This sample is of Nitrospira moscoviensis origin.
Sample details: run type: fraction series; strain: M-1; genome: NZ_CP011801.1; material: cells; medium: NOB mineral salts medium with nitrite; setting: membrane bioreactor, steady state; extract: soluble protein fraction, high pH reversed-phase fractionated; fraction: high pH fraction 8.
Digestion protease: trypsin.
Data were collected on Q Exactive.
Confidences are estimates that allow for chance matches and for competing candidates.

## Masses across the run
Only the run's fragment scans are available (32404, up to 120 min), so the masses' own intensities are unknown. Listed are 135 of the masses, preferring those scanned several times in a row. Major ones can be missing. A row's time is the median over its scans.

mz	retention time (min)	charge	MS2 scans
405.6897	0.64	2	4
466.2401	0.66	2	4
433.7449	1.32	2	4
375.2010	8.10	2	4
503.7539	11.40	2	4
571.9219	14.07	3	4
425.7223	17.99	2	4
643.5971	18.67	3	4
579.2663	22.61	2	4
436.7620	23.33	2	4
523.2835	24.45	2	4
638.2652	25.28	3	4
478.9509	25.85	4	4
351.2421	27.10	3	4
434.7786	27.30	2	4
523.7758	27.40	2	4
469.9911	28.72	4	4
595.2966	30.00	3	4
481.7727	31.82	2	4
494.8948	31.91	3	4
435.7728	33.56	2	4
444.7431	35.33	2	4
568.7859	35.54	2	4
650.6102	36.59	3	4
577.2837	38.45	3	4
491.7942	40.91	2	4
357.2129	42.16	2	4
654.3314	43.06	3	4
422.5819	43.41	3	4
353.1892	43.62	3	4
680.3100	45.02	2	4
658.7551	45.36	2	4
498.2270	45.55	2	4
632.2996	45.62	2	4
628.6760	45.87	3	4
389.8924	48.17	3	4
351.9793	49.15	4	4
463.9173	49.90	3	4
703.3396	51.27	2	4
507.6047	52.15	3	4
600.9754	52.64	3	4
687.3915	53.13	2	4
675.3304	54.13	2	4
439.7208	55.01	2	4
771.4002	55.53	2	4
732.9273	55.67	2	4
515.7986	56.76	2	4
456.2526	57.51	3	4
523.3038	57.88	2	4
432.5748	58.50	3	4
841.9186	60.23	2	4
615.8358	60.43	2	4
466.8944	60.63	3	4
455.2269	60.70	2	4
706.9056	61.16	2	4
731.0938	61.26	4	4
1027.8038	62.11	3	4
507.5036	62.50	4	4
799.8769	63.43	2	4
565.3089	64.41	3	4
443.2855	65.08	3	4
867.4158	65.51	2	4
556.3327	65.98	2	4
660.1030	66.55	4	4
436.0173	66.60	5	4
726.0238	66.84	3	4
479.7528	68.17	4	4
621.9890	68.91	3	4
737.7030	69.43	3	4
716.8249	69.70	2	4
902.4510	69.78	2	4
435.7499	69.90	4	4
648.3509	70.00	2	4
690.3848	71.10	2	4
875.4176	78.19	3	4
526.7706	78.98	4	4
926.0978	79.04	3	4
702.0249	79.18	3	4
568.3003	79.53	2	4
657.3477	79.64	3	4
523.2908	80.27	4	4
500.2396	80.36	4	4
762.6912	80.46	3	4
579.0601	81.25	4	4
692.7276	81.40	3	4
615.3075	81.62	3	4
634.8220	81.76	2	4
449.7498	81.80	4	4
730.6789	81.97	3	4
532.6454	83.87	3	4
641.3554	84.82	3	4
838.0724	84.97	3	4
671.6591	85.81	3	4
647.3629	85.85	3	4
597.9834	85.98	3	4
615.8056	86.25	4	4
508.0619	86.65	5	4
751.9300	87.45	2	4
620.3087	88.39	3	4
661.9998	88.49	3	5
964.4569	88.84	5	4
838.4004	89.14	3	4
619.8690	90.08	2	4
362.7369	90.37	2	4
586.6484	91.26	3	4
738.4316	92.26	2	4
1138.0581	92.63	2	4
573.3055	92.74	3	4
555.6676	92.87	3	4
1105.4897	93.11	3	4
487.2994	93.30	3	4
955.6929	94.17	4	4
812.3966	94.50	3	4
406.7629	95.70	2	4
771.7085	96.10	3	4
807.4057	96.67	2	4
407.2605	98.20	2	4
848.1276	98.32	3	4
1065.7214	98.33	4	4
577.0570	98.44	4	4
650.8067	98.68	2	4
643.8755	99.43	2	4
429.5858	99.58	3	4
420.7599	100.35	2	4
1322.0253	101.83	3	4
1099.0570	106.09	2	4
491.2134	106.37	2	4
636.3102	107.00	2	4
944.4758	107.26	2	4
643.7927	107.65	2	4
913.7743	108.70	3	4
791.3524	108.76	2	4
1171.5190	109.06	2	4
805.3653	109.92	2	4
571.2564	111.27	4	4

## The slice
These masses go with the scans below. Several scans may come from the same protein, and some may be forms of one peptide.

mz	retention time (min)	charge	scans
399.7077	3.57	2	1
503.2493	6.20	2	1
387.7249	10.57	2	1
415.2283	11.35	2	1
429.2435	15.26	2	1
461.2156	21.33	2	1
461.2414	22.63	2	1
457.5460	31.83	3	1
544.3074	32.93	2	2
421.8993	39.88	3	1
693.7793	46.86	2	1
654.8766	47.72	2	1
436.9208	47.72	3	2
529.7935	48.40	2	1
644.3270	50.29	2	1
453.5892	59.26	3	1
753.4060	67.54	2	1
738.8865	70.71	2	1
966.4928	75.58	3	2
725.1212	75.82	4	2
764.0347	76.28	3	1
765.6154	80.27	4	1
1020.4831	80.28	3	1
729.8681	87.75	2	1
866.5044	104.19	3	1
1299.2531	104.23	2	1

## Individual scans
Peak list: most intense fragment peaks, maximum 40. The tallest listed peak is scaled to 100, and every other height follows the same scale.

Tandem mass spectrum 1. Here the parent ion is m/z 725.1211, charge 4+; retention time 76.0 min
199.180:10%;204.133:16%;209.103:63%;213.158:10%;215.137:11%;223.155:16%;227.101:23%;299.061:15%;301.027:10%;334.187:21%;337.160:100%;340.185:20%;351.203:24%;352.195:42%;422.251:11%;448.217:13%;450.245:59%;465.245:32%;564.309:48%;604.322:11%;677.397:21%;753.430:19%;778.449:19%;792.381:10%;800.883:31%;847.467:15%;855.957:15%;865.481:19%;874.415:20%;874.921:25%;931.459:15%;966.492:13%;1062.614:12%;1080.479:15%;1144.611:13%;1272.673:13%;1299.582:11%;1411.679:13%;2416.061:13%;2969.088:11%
Peptide call: AHQIPGVQTC[Carbamidomethyl]ATHQAFLATSTIVNFGK 0.99
Source protein: TniQ domain-containing protein (NITMOv2_0117, A0A0K2G7H6)
Ion assignments:
b3+ 337.160
b2+ 209.103
b4+ 450.245
y5+ 564.309
b7++ 352.195
y4+ 465.245
b15++ 800.883
b16++ 13C 874.921
y3+ 351.203
y6+ 677.397
b16++ 874.415
y8+ 865.481
y7+ 778.449
y2+ 204.133
y8-H2O+ 847.467
y4-NH3+ 448.217
b18++ 966.492
b6+ 604.322
a4+ 422.251
int(TI) 215.137
b15-NH3++ 792.381
int(IV) 213.158

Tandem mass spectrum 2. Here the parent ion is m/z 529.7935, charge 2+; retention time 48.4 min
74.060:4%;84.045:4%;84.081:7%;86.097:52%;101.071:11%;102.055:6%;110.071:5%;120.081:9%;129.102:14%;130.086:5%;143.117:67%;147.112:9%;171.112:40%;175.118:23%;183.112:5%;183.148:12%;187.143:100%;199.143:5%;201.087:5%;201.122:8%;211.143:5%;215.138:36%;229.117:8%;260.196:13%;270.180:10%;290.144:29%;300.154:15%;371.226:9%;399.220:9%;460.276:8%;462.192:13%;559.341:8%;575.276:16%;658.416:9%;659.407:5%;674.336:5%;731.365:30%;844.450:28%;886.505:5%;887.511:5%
Peptide call: TIIGVIGDDR 0.99
Source protein: Phospho-2-dehydro-3-deoxyheptonate aldolase (aroF, A0A0K2G860)
Ion assignments:
a2+ 187.143
immonium L/I 86.097
b2+ 215.138
y7+ 731.365
y2+ 290.144
y8+ 844.450
y1+ 175.118
y5+ 575.276
y4+ 462.192
int(IGV) 270.180
a1+ 74.060
Probable co-eluting peptide: AVEVVVAELK, 2+, precursor 528.82. Ions: y1+ 147.112, b2+ 171.112, y2+ 260.196, b3+ 300.154, b4+ 399.220, y4+ 460.276, y5+ 559.341

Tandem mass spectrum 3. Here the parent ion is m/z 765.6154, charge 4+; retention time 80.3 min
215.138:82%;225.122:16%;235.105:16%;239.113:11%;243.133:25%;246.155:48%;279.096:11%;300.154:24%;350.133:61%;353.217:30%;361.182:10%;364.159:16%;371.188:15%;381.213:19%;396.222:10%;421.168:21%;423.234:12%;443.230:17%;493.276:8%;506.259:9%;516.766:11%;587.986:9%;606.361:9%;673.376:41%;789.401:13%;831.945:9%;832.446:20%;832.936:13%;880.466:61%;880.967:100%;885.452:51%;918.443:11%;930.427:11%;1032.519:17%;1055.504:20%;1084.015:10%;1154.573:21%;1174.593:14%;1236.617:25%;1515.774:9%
Peptide call: EIGVMPEHPGPPPENNQGFFPDHLFTR 0.90
Source protein: TniQ domain-containing protein (NITMOv2_0117, A0A0K2G7H6)
Ion assignments:
a2+ 215.138
y7+ 885.452
y5+ 673.376
b2+ 243.133
y10+ 1236.617
b3+ 300.154
b4-H2O+ 381.213
y8+ 1032.519
y7++ 443.230
b2-H2O+ 225.122
int(PEH) 364.159
y3+ 423.234
y8++ 516.766
y19++ 1084.015
Probable co-eluting peptide: AYDALPPGGALIVHESLIDDAR, 3+, precursor 765.06. Ions: b2+ 235.105, y2+ 246.155, b3+ 350.133, y3+ 361.182, b4+ 421.168, y7+ 789.401, y8+ 918.443, y9+ 1055.504, y10+ 1154.573

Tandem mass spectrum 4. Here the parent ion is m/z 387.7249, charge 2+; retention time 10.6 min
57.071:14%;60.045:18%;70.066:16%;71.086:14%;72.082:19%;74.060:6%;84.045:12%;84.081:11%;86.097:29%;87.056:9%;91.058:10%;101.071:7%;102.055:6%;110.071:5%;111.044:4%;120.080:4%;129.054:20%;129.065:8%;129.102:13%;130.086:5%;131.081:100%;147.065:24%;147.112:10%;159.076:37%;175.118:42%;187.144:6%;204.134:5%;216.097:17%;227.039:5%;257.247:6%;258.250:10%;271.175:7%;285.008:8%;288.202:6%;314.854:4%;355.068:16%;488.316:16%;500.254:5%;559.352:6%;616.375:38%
Peptide call: SAGATVLR 0.99
Source protein: Phospho-2-dehydro-3-deoxyheptonate aldolase (aroF, A0A0K2G860)
Ion assignments:
a2+ 131.081
y1+ 175.118
y6+ 616.375
b2+ 159.076
immonium L/I 86.097
immonium V 72.082
a1+ 60.045
b3+ 216.097
y4+ 488.316
int(AG) 129.065
y2-NH3+ 271.175
int(AG-CO) 101.071
y5+ 559.352
y2+ 288.202
immonium T 74.060

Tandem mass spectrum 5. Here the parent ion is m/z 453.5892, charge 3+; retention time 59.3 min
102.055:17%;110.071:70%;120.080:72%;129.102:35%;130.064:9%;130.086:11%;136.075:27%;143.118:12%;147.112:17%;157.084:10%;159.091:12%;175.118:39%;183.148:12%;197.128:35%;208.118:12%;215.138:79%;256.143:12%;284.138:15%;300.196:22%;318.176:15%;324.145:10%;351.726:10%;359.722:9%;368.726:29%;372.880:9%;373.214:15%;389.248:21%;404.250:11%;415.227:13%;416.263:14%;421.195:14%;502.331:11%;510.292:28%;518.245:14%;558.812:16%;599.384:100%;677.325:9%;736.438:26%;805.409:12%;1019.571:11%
Peptide call: ELPPWHPLTIR 0.99
Source protein: TniQ domain-containing protein (NITMOv2_0117, A0A0K2G7H6)
Ion assignments:
y5+ 599.384
a2+ 215.138
immonium H 110.071
y1+ 175.118
y6++ 368.726
y8++ 510.292
y6+ 736.438
y5++ 300.196
y3+ 389.248
a1+ 102.055
y9++ 558.812
int(PW) 284.138
int(PPWH) 518.245
int(PWH) 421.195
immonium W 159.091
int(PW-CO) 256.143
y4+ 502.331
y8+ 1019.571
int(WH) 324.145
y6-H2O++ 359.722
y9+++ 372.880

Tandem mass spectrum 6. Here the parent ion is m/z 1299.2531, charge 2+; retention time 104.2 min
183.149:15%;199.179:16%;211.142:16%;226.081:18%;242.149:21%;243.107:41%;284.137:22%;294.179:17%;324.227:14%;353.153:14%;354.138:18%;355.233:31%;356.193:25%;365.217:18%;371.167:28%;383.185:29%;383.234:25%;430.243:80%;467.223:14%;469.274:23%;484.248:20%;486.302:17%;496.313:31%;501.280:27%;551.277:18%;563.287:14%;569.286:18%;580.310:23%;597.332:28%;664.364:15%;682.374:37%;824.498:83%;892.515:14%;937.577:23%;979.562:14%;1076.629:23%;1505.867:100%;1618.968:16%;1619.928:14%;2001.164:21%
Peptide call: ILQNQPLTALPGVESVLPILAPWK 0.90
Source protein: Phospho-2-dehydro-3-deoxyheptonate aldolase (aroF, A0A0K2G860)
Ion assignments:
y14+ 1505.867
y7+ 824.498
y3+ 430.243
int(QN) 243.107
b3+ 355.233
int(PLTAL) 496.313
b5+ 597.332
int(QNQ) 371.167
y4+ 501.280
int(LQN) 356.193
b5-NH3+ 580.310
b4+ 469.274
y8+ 937.577
int(PW) 284.137
int(LQ) 242.149
y19+ 2001.164
y4-NH3+ 484.248
int(PGVESV) 569.286
a2+ 199.179
int(PL) 211.142
int(PL-CO) 183.149
b9+ 979.562
int(LPI) 324.227

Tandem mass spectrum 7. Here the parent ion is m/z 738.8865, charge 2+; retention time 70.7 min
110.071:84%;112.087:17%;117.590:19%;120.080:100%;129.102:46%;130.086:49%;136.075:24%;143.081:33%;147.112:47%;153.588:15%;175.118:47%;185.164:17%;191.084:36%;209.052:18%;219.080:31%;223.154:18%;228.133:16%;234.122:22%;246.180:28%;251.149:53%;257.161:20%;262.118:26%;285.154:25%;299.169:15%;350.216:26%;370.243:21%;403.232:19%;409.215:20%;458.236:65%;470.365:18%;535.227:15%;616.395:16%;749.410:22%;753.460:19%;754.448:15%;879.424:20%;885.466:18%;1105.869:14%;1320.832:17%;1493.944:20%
Peptide call: SMFNMIHSALVVK 0.90
Source protein: Nucleotidyltransferase family protein (NITMOv2_3330, A0A0K2GFJ0)
Ion assignments:
immonium F 120.080
immonium H 110.071
y1-NH3+ 130.086
y1+ 147.112
y1-H2O+ 129.102
a2+ 191.084
b2+ 219.080
y2+ 246.180
int(IHSA) 409.215
y7+ 753.460
y6+ 616.395

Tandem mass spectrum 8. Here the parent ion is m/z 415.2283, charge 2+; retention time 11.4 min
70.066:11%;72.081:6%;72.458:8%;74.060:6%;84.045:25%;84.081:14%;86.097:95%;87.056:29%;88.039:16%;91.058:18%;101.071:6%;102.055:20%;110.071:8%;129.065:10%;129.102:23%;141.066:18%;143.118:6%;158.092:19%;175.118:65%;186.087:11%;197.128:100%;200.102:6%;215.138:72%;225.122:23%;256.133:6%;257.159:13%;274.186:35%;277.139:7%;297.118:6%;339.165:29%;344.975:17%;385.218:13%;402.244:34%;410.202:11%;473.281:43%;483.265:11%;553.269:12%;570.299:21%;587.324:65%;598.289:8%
Peptide call: ELNAQVR 0.99
Source protein: Lipoprotein (NITMOv2_3178, A0A0K2GG27)
Ion assignments:
immonium L/I 86.097
a2+ 215.138
y5+ 587.324
y1+ 175.118
y4+ 473.281
y2+ 274.186
y3+ 402.244
immonium N 87.056
b3-H2O+ 339.165
immonium E-H2O 84.045
b2-H2O+ 225.122
y5-NH3+ 570.299
a1+ 102.055
y1-NH3+ 158.092
y2-NH3+ 257.159
y3-NH3+ 385.218
b4-H2O+ 410.202
int(NA) 186.087
immonium V 72.081
int(AQ) 200.102
immonium Q 101.071

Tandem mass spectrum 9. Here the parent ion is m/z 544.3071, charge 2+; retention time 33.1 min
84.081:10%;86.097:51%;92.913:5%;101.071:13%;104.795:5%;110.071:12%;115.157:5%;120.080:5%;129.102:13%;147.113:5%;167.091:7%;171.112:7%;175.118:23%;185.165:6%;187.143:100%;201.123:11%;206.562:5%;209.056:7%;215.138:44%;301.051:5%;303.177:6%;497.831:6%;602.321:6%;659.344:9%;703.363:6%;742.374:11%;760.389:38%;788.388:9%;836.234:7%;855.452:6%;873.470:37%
Peptide call: TLLGTSSGPVR 0.99
Source protein: TniQ domain-containing protein (NITMOv2_0117, A0A0K2G7H6)
Ion assignments:
a2+ 187.143
immonium L/I 86.097
b2+ 215.138
y8+ 760.389
y9+ 873.470
y1+ 175.118
y8-H2O+ 742.374
int(LG) 171.112
y7+ 703.363
y9-H2O+ 855.452
y6+ 602.321

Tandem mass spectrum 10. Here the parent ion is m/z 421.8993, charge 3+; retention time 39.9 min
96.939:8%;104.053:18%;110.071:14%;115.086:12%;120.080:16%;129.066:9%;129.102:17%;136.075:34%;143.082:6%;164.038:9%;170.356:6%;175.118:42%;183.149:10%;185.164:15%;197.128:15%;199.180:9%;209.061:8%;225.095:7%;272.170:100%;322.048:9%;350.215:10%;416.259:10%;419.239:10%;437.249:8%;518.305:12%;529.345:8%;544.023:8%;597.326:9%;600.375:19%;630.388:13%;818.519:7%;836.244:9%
Peptide call: VLHSVMPIDPR 0.99
Source protein: Glucose-6-phosphate 1-dehydrogenase (zwf2, A0A0K2GC32)
Ion assignments:
y2+ 272.170
y1+ 175.118
immonium M 104.053
a2+ 185.164
immonium H 110.071
b5-H2O+ 518.305
b4-H2O+ 419.239
b3+ 350.215
y5+ 597.326
b4+ 437.249
int(HS) 225.095

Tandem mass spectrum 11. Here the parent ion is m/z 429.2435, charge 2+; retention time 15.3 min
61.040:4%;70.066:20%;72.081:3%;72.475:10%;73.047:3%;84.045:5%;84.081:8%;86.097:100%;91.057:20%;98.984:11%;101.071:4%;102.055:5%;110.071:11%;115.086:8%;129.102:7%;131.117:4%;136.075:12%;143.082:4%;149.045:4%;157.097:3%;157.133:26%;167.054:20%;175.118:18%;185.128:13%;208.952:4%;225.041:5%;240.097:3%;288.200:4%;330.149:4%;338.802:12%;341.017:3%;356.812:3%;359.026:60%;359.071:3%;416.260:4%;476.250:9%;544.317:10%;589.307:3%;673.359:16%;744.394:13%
Peptide call: LAEQQLR 0.99
Source protein: TniQ domain-containing protein (NITMOv2_0117, A0A0K2G7H6)
Ion assignments:
immonium L/I 86.097
a2+ 157.133
y1+ 175.118
y5+ 673.359
b2+ 185.128
y6+ 744.394
y4+ 544.317
immonium E-H2O 84.045
immonium E 102.055
y3+ 416.260
immonium Q 101.071
y2+ 288.200

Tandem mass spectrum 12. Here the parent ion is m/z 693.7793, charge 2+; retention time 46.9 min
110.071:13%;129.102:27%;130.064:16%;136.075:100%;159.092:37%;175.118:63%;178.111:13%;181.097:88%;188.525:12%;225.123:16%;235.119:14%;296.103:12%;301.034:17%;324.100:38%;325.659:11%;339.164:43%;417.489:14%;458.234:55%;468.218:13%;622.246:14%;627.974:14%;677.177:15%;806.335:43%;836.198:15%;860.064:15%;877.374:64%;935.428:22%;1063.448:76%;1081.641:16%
Peptide call: YC[Carbamidomethyl]WAC[Carbamidomethyl]VQEDR 0.90
Source protein: TniQ domain-containing protein (NITMOv2_0117, A0A0K2G7H6)
Ion assignments:
immonium Y 136.075
y8+ 1063.448
y7+ 877.374
y1+ 175.118
y6+ 806.335
b2+ 324.100
immonium W 159.092
a2+ 296.103

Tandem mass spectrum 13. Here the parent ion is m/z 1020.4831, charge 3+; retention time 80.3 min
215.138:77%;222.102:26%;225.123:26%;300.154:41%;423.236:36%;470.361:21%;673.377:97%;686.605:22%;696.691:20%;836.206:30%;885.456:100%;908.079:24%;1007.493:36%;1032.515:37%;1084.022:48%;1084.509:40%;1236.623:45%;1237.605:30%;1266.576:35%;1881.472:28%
Same neutral mass as scan 3, at another charge and at about the same time. The peaks in common include that scan's b3+, y3+, y5+, y7+, y8+, y10+ and y19++.
Peptide call: EIGVMPEHPGPPPENNQGFFPDHLFTR 0.90
Source protein: TniQ domain-containing protein (NITMOv2_0117, A0A0K2G7H6)
Ion assignments:
y7+ 885.456
y5+ 673.377
a2+ 215.138
y19++ 1084.022
y10+ 1236.623
b3+ 300.154
y8+ 1032.515
y3+ 423.236
b2-H2O+ 225.123

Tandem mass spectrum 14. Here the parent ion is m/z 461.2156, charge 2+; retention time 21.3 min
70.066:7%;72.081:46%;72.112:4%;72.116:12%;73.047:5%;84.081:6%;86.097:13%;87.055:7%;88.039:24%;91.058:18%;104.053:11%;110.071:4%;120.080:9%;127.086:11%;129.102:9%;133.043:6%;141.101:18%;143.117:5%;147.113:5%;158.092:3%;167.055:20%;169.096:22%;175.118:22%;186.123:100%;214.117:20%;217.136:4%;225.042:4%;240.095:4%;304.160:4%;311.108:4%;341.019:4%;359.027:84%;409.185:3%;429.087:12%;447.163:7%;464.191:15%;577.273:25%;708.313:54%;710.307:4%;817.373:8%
Peptide call: NVMLC[Carbamidomethyl]ER 0.99
Source protein: Phospho-2-dehydro-3-deoxyheptonate aldolase (aroF, A0A0K2G860)
Ion assignments:
a2+ 186.123
y5+ 708.313
immonium V 72.081
y4+ 577.273
y1+ 175.118
b2+ 214.117
y3+ 464.191
immonium L/I 86.097
immonium M 104.053
a1+ 87.055
y3-NH3+ 447.163
immonium C(cam) 133.043
y2+ 304.160
y1-NH3+ 158.092

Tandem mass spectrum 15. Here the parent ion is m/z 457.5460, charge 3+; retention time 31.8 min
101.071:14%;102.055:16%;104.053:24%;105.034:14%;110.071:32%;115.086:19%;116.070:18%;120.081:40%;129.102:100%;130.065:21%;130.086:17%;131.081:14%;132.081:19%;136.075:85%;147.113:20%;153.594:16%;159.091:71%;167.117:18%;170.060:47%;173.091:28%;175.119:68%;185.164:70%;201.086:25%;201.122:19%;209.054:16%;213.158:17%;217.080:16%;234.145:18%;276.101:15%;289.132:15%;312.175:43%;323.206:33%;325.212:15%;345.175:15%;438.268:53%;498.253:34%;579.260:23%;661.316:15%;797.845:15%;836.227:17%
Peptide call: KMYGETYWHR 0.70 or anything else 0.30
Source protein: TniQ domain-containing protein (NITMOv2_0117, A0A0K2G7H6), if the peptide is right
Ion assignments:
immonium Y 136.075
immonium W 159.091
y1+ 175.119
y2+ 312.175
y3+ 498.253
immonium H 110.071
immonium M 104.053
immonium E 102.055
y4+ 661.316

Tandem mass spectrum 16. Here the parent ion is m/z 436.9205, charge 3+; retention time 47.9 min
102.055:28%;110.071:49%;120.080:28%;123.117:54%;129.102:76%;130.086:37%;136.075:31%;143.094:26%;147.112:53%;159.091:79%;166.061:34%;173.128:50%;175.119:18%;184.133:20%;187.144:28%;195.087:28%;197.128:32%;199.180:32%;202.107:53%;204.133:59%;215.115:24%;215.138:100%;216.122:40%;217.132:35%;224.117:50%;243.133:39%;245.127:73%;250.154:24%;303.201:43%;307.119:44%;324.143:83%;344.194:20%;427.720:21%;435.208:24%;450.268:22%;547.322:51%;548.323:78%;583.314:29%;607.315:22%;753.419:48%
Peptide call: LELTVGIAHEVK 0.90
Source protein: Phospho-2-dehydro-3-deoxyheptonate aldolase (aroF, A0A0K2G860)
Ion assignments:
a2+ 215.138
y1-H2O+ 129.102
y1+ 147.112
immonium H 110.071
y7+ 753.419
b2+ 243.133
y1-NH3+ 130.086
y5+ 583.314
immonium E 102.055

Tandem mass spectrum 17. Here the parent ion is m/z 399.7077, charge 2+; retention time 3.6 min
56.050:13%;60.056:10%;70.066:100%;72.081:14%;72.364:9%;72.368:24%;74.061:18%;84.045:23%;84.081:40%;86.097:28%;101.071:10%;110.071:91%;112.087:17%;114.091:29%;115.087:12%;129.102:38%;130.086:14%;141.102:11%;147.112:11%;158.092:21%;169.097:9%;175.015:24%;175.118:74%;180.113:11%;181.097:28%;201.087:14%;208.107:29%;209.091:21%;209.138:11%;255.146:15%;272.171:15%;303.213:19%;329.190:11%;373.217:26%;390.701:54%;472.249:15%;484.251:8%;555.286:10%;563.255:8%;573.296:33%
Peptide call: QPAETPR 0.99
Source protein: TniQ domain-containing protein (NITMOv2_0117, A0A0K2G7H6)
Ion assignments:
immonium P 70.066
y1+ 175.118
parent-H2O++ 390.701
y5+ 573.296
b2-H2O+ 208.107
y3+ 373.217
immonium E-H2O 84.045
b2-NH3+ 209.091
y1-NH3+ 158.092
immonium T 74.061
immonium R-NH3 112.087
y2+ 272.171
y2-NH3+ 255.146
int(AE) 201.087
int(PA-CO) 141.102
y5-H2O+ 555.286
a1+ 101.071
int(PA) 169.097
y4-H2O+ 484.251

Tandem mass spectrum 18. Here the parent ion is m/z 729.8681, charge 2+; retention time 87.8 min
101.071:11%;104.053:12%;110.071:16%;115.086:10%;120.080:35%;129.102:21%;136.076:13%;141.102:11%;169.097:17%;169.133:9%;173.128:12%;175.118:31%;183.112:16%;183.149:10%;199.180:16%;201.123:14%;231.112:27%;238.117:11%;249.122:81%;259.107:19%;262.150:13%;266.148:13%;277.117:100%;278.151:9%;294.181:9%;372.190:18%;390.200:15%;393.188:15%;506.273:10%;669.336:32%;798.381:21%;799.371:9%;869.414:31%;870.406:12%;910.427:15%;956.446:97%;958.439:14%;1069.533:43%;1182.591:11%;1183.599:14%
Peptide call: EFLLSAEYIMSR 0.99
Source protein: Phospho-2-dehydro-3-deoxyheptonate aldolase (aroF, A0A0K2G860)
Ion assignments:
b2+ 277.117
y8+ 956.446
a2+ 249.122
y9+ 1069.533
immonium F 120.080
y5+ 669.336
y1+ 175.118
y7+ 869.414
y6+ 798.381
b2-H2O+ 259.107
b3-H2O+ 372.190
int(LS-H2O) 183.112
y3+ 393.188
b3+ 390.200
int(LS) 201.123
immonium Y 136.076
y2+ 262.150
immonium M 104.053
int(LS-CO) 173.128
y4+ 506.273

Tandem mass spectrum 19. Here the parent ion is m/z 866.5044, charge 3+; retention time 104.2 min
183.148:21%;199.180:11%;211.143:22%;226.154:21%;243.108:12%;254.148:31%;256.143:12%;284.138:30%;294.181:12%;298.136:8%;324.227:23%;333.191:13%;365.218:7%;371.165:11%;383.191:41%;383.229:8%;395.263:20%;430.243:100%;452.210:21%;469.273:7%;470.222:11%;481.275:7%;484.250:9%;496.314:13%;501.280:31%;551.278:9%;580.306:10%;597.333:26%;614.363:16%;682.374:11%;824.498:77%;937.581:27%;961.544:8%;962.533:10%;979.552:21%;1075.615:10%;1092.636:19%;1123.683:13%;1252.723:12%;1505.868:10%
The same neutral mass as scan 6, in a different charge state and at about the same time. The peaks in common include scan 6's b4+, b5+, b9+, y3+, y4+, y7+, y8+ and y14+.
Peptide call: ILQNQPLTALPGVESVLPILAPWK 0.99
Source protein: Phospho-2-dehydro-3-deoxyheptonate aldolase (aroF, A0A0K2G860)
Ion assignments:
y3+ 430.243
y7+ 824.498
int(PGVE) 383.191
y4+ 501.280
int(PGV) 254.148
int(PW) 284.138
y8+ 937.581
b5+ 597.333
int(LPI) 324.227
int(PL) 211.143
b9+ 979.552
int(PL-CO) 183.148
int(PILA) 395.263
b10+ 1092.636
y5+ 614.363
y2+ 333.191
y10+ 1123.683
int(PLTAL) 496.314
y11+ 1252.723
int(QN) 243.108
int(PW-CO) 256.143
a2+ 199.180
int(PGVES) 470.222
int(QNQ) 371.165
y14+ 1505.868
b10-NH3+ 1075.615
b9-NH3+ 962.533
b5-NH3+ 580.306
y4-NH3+ 484.250
int(PLTA) 383.229
b9-H2O+ 961.544
b4+ 469.273

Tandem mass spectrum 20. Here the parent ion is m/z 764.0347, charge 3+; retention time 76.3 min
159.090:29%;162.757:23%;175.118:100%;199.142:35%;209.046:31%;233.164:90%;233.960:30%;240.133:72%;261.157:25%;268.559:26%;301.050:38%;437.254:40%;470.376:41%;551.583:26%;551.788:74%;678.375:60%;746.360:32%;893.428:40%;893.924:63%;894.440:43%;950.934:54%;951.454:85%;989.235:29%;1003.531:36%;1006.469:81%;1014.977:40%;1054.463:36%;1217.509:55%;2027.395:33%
Peptide call: LFQDEYYIDRDMVQQAVR picked at isotope +1 0.90
Source protein: Nucleotidyltransferase family protein (NITMOv2_3330, A0A0K2GFJ0)
Ion assignments:
y1+ 175.118
a2+ 233.164
y16-NH3++ 1006.469
y9++ 551.788
y14++ 13C 893.924
y15++ 950.934
y16++ 1014.977
y14++ 893.428
b8-H2O+ 1054.463
b2+ 261.157

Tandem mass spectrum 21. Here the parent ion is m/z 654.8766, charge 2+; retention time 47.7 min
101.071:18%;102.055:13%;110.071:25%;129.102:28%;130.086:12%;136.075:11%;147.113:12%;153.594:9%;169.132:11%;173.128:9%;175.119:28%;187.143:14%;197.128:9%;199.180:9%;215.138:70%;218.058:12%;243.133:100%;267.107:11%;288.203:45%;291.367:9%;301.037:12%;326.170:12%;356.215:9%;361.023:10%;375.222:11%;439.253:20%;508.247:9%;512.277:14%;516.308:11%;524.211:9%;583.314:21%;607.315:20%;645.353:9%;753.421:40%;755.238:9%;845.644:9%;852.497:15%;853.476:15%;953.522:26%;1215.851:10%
Same neutral mass as scan 16, in a different charge state and at about the same time. Shared peaks include that scan's b2+, y1+, y5+ and y7+.
Peptide call: LELTVGIAHEVK 0.99
Source protein: Phospho-2-dehydro-3-deoxyheptonate aldolase (aroF, A0A0K2G860)
Ion assignments:
b2+ 243.133
a2+ 215.138
y7+ 753.421
y1-H2O+ 129.102
immonium H 110.071
y5+ 583.314
b4-H2O+ 439.253
y8+ 852.497
y4+ 512.277
immonium E 102.055
y1+ 147.113
y1-NH3+ 130.086
int(HE) 267.107
y3+ 375.222
b3+ 356.215

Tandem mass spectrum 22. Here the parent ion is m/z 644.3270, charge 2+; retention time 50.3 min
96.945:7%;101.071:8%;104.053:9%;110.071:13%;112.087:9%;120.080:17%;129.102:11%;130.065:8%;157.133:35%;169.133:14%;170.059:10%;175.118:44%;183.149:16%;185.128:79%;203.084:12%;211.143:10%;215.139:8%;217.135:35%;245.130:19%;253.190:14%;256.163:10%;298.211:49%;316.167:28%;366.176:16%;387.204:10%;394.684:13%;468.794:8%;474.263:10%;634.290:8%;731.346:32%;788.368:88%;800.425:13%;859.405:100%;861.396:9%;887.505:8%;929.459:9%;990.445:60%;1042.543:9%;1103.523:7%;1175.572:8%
Peptide call: LAIMAGPC[Carbamidomethyl]AVER 0.99
Source protein: Phospho-2-dehydro-3-deoxyheptonate aldolase (aroF, A0A0K2G860)
Ion assignments:
y8+ 859.405
y7+ 788.368
b2+ 185.128
y9+ 990.445
b3+ 298.211
y1+ 175.118
a2+ 157.133
int(IM-CO) 217.135
y6+ 731.346
int(AIM) 316.167
int(IM) 245.130
y6++ 366.176
y7++ 394.684
int(MA) 203.084
int(AIMA) 387.204
y4+ 474.263
immonium M 104.053
immonium R-NH3 112.087
y5+ 634.290
y10+ 1103.523

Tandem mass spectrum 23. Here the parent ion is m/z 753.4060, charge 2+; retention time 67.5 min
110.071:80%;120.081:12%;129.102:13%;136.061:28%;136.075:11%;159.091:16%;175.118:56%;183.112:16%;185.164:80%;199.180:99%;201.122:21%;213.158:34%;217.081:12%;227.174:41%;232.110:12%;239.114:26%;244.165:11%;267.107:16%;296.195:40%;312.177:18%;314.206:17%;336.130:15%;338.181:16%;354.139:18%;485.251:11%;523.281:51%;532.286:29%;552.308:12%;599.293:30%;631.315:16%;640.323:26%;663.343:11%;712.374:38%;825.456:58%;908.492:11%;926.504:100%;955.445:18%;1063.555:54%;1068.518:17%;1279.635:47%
Peptide call: LISEHTLLNFYR 0.99
Source protein: TniQ domain-containing protein (NITMOv2_0117, A0A0K2G7H6)
Ion assignments:
y7+ 926.504
a2+ 199.180
immonium H 110.071
y6+ 825.456
y1+ 175.118
y8+ 1063.555
y8-H2O++ 523.281
y10+ 1279.635
b2+ 227.174
b3-H2O+ 296.195
y5+ 712.374
y4+ 599.293
y8++ 532.286
y10++ 640.323
int(HT) 239.114
int(IS) 201.122
int(SEH) 354.139
b3+ 314.206
int(IS-H2O) 183.112
y10-H2O++ 631.315
y2+ 338.181
int(EH) 267.107
int(SEH-H2O) 336.130
immonium F 120.081
int(SE) 217.081
immonium Y 136.075
y3+ 485.251
y7-H2O+ 908.492
b6-H2O+ 663.343

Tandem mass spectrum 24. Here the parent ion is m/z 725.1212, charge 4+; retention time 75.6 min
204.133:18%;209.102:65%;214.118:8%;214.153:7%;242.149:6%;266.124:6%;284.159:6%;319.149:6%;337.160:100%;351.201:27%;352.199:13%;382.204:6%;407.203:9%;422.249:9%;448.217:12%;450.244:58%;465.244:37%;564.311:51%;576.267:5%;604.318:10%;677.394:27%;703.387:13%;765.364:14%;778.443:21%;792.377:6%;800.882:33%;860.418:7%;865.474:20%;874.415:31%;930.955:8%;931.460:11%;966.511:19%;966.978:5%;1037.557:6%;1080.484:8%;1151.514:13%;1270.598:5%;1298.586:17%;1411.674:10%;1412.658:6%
The same precursor as scan 1 and at about the same time. The peaks in common include that scan's b16++, y2+, y3+, y4+, y5+, y6+, y7+ and y8+.
Peptide call: AHQIPGVQTC[Carbamidomethyl]ATHQAFLATSTIVNFGK 0.99
Source protein: TniQ domain-containing protein (NITMOv2_0117, A0A0K2G7H6)
Ion assignments:
b3+ 337.160
b2+ 209.102
b4+ 450.244
y5+ 564.311
y4+ 465.244
b15++ 800.882
b16++ 874.415
y3+ 351.201
y6+ 677.394
y7+ 778.443
y8+ 865.474
y2+ 204.133
b14++ 765.364
b7+ 703.387
b7++ 352.199
y4-NH3+ 448.217
b17++ 13C 931.460
b6+ 604.318
a4+ 422.249
b17++ 930.955
int(VN) 214.118
int(QI-CO) 214.153
b15-NH3++ 792.377
y10+ 1037.557
b3-H2O+ 319.149
int(HQ) 266.124
int(QI) 242.149
int(PGVQ) 382.204

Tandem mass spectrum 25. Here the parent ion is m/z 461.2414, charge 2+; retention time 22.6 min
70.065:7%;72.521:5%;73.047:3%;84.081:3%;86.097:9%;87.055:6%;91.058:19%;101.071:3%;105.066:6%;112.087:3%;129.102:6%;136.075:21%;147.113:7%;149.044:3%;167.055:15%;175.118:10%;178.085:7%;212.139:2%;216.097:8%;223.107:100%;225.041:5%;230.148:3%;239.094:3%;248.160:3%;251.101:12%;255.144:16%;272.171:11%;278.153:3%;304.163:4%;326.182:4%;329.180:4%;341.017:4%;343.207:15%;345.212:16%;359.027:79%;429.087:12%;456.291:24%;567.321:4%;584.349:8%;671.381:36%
Peptide call: SYSQLAPR 0.99
Source protein: TniQ domain-containing protein (NITMOv2_0117, A0A0K2G7H6)
Ion assignments:
a2+ 223.107
y6+ 671.381
y4+ 456.291
immonium Y 136.075
y2-NH3+ 255.144
y3+ 343.207
b2+ 251.101
y2+ 272.171
y1+ 175.118
immonium L/I 86.097
int(SQ) 216.097
y5+ 584.349
immonium P 70.065
int(SQL) 329.180
y5-NH3+ 567.321
y3-NH3+ 326.182
immonium Q 101.071
immonium R-NH3 112.087

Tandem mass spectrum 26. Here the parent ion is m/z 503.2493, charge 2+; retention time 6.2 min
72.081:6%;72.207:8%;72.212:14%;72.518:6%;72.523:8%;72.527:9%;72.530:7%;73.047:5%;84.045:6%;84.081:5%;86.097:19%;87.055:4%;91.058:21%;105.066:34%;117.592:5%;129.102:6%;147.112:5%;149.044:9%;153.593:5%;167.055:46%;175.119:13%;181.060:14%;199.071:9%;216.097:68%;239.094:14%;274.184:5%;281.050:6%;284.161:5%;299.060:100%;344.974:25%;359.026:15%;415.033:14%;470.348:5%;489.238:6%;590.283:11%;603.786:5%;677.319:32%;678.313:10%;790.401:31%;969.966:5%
Peptide call: SQISTGQER 0.99
Source protein: Phospho-2-dehydro-3-deoxyheptonate aldolase (aroF, A0A0K2G860)
Ion assignments:
b2+ 216.097
y6+ 677.319
y7+ 790.401
immonium L/I 86.097
y1+ 175.119
y5+ 590.283
b2-NH3+ 199.071
immonium E-H2O 84.045
y4+ 489.238

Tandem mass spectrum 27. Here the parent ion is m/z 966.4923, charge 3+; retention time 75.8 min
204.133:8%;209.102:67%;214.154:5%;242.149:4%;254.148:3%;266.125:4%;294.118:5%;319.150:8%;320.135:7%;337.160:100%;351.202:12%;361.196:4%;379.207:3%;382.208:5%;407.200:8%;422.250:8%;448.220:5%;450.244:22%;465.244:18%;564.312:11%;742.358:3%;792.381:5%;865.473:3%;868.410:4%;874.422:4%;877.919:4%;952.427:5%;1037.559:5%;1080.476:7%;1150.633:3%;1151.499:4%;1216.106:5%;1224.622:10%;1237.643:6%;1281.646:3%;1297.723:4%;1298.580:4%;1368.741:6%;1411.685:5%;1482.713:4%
Same neutral mass as scan 1, at another charge and at about the same time. Shared peaks include scan 1's b3+, b4+, b16++, y2+, y3+, y4+, y5+ and y8+.
Peptide call: AHQIPGVQTC[Carbamidomethyl]ATHQAFLATSTIVNFGK 0.90
Source protein: TniQ domain-containing protein (NITMOv2_0117, A0A0K2G7H6)
Ion assignments:
b3+ 337.160
b2+ 209.102
b4+ 450.244
y4+ 465.244
y3+ 351.202
y5+ 564.312
y23++ 1224.622
y2+ 204.133
b3-H2O+ 319.150
a4+ 422.250
b3-NH3+ 320.135
y13+ 1368.741
y4-NH3+ 448.220
int(QI-CO) 214.154
int(PGVQ) 382.208
y10+ 1037.559
y23-NH3++ 1216.106
int(HQ) 266.125
y12+ 1297.723
int(QI) 242.149
b16++ 874.422
int(PGV) 254.148
y11+ 1150.633
int(HQI) 379.207
y8+ 865.473

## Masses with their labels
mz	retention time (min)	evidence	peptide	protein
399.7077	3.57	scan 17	QPAETPR	TniQ domain-containing protein (A0A0K2G7H6)
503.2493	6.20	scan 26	SQISTGQER	aroF
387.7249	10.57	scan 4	SAGATVLR	aroF
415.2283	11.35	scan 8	ELNAQVR	Lipoprotein (A0A0K2GG27)
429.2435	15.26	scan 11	LAEQQLR	TniQ domain-containing protein (A0A0K2G7H6)
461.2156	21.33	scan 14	NVMLC[Carbamidomethyl]ER	aroF
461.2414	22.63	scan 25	SYSQLAPR	TniQ domain-containing protein (A0A0K2G7H6)
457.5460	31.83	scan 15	KMYGETYWHR (uncertain)	TniQ domain-containing protein (A0A0K2G7H6), if the peptide is right
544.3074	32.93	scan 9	TLLGTSSGPVR	TniQ domain-containing protein (A0A0K2G7H6)
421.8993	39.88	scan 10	VLHSVMPIDPR	zwf2
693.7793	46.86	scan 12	YC[Carbamidomethyl]WAC[Carbamidomethyl]VQEDR	TniQ domain-containing protein (A0A0K2G7H6)
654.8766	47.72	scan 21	LELTVGIAHEVK	aroF
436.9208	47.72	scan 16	LELTVGIAHEVK	aroF
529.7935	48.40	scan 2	TIIGVIGDDR	aroF
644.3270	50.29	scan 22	LAIMAGPC[Carbamidomethyl]AVER	aroF
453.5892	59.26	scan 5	ELPPWHPLTIR	TniQ domain-containing protein (A0A0K2G7H6)
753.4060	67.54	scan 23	LISEHTLLNFYR	TniQ domain-containing protein (A0A0K2G7H6)
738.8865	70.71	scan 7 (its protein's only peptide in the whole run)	SMFNMIHSALVVK	Nucleotidyltransferase family protein (A0A0K2GFJ0) (rests on one peptide)
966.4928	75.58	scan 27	AHQIPGVQTC[Carbamidomethyl]ATHQAFLATSTIVNFGK	TniQ domain-containing protein (A0A0K2G7H6)
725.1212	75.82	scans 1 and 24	AHQIPGVQTC[Carbamidomethyl]ATHQAFLATSTIVNFGK	TniQ domain-containing protein (A0A0K2G7H6)
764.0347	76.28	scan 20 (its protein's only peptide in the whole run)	LFQDEYYIDRDMVQQAVR picked at isotope +1	Nucleotidyltransferase family protein (A0A0K2GFJ0) (rests on one peptide)
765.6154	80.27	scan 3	EIGVMPEHPGPPPENNQGFFPDHLFTR	TniQ domain-containing protein (A0A0K2G7H6)
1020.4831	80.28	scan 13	EIGVMPEHPGPPPENNQGFFPDHLFTR	TniQ domain-containing protein (A0A0K2G7H6)
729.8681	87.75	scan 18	EFLLSAEYIMSR	aroF
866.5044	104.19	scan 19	ILQNQPLTALPGVESVLPILAPWK	aroF
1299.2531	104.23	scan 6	ILQNQPLTALPGVESVLPILAPWK	aroF

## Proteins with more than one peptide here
- Scans 1, 3, 5, 9, 11, 12, 13, 17, 23, 24, 25 and 27: 9 peptides of TniQ domain-containing protein (NITMOv2_0117, A0A0K2G7H6). These scans cover residues 40-50, 63-73, 75-86, 128-137, 148-182, 237-243 and 298-331 of its 378 residues. Scan 15 may belong here too.
- Scans 2, 4, 6, 14, 16, 18, 19, 21, 22 and 26: 8 peptides of Phospho-2-dehydro-3-deoxyheptonate aldolase (aroF, A0A0K2G860). These scans cover residues 28-70, 95-126, 216-227 and 231-237 of its 337 residues.
- Scans 7 and 20: 2 peptides of Nucleotidyltransferase family protein (NITMOv2_3330, A0A0K2GFJ0). These scans cover residues 59-76 and 79-91 of its 181 residues.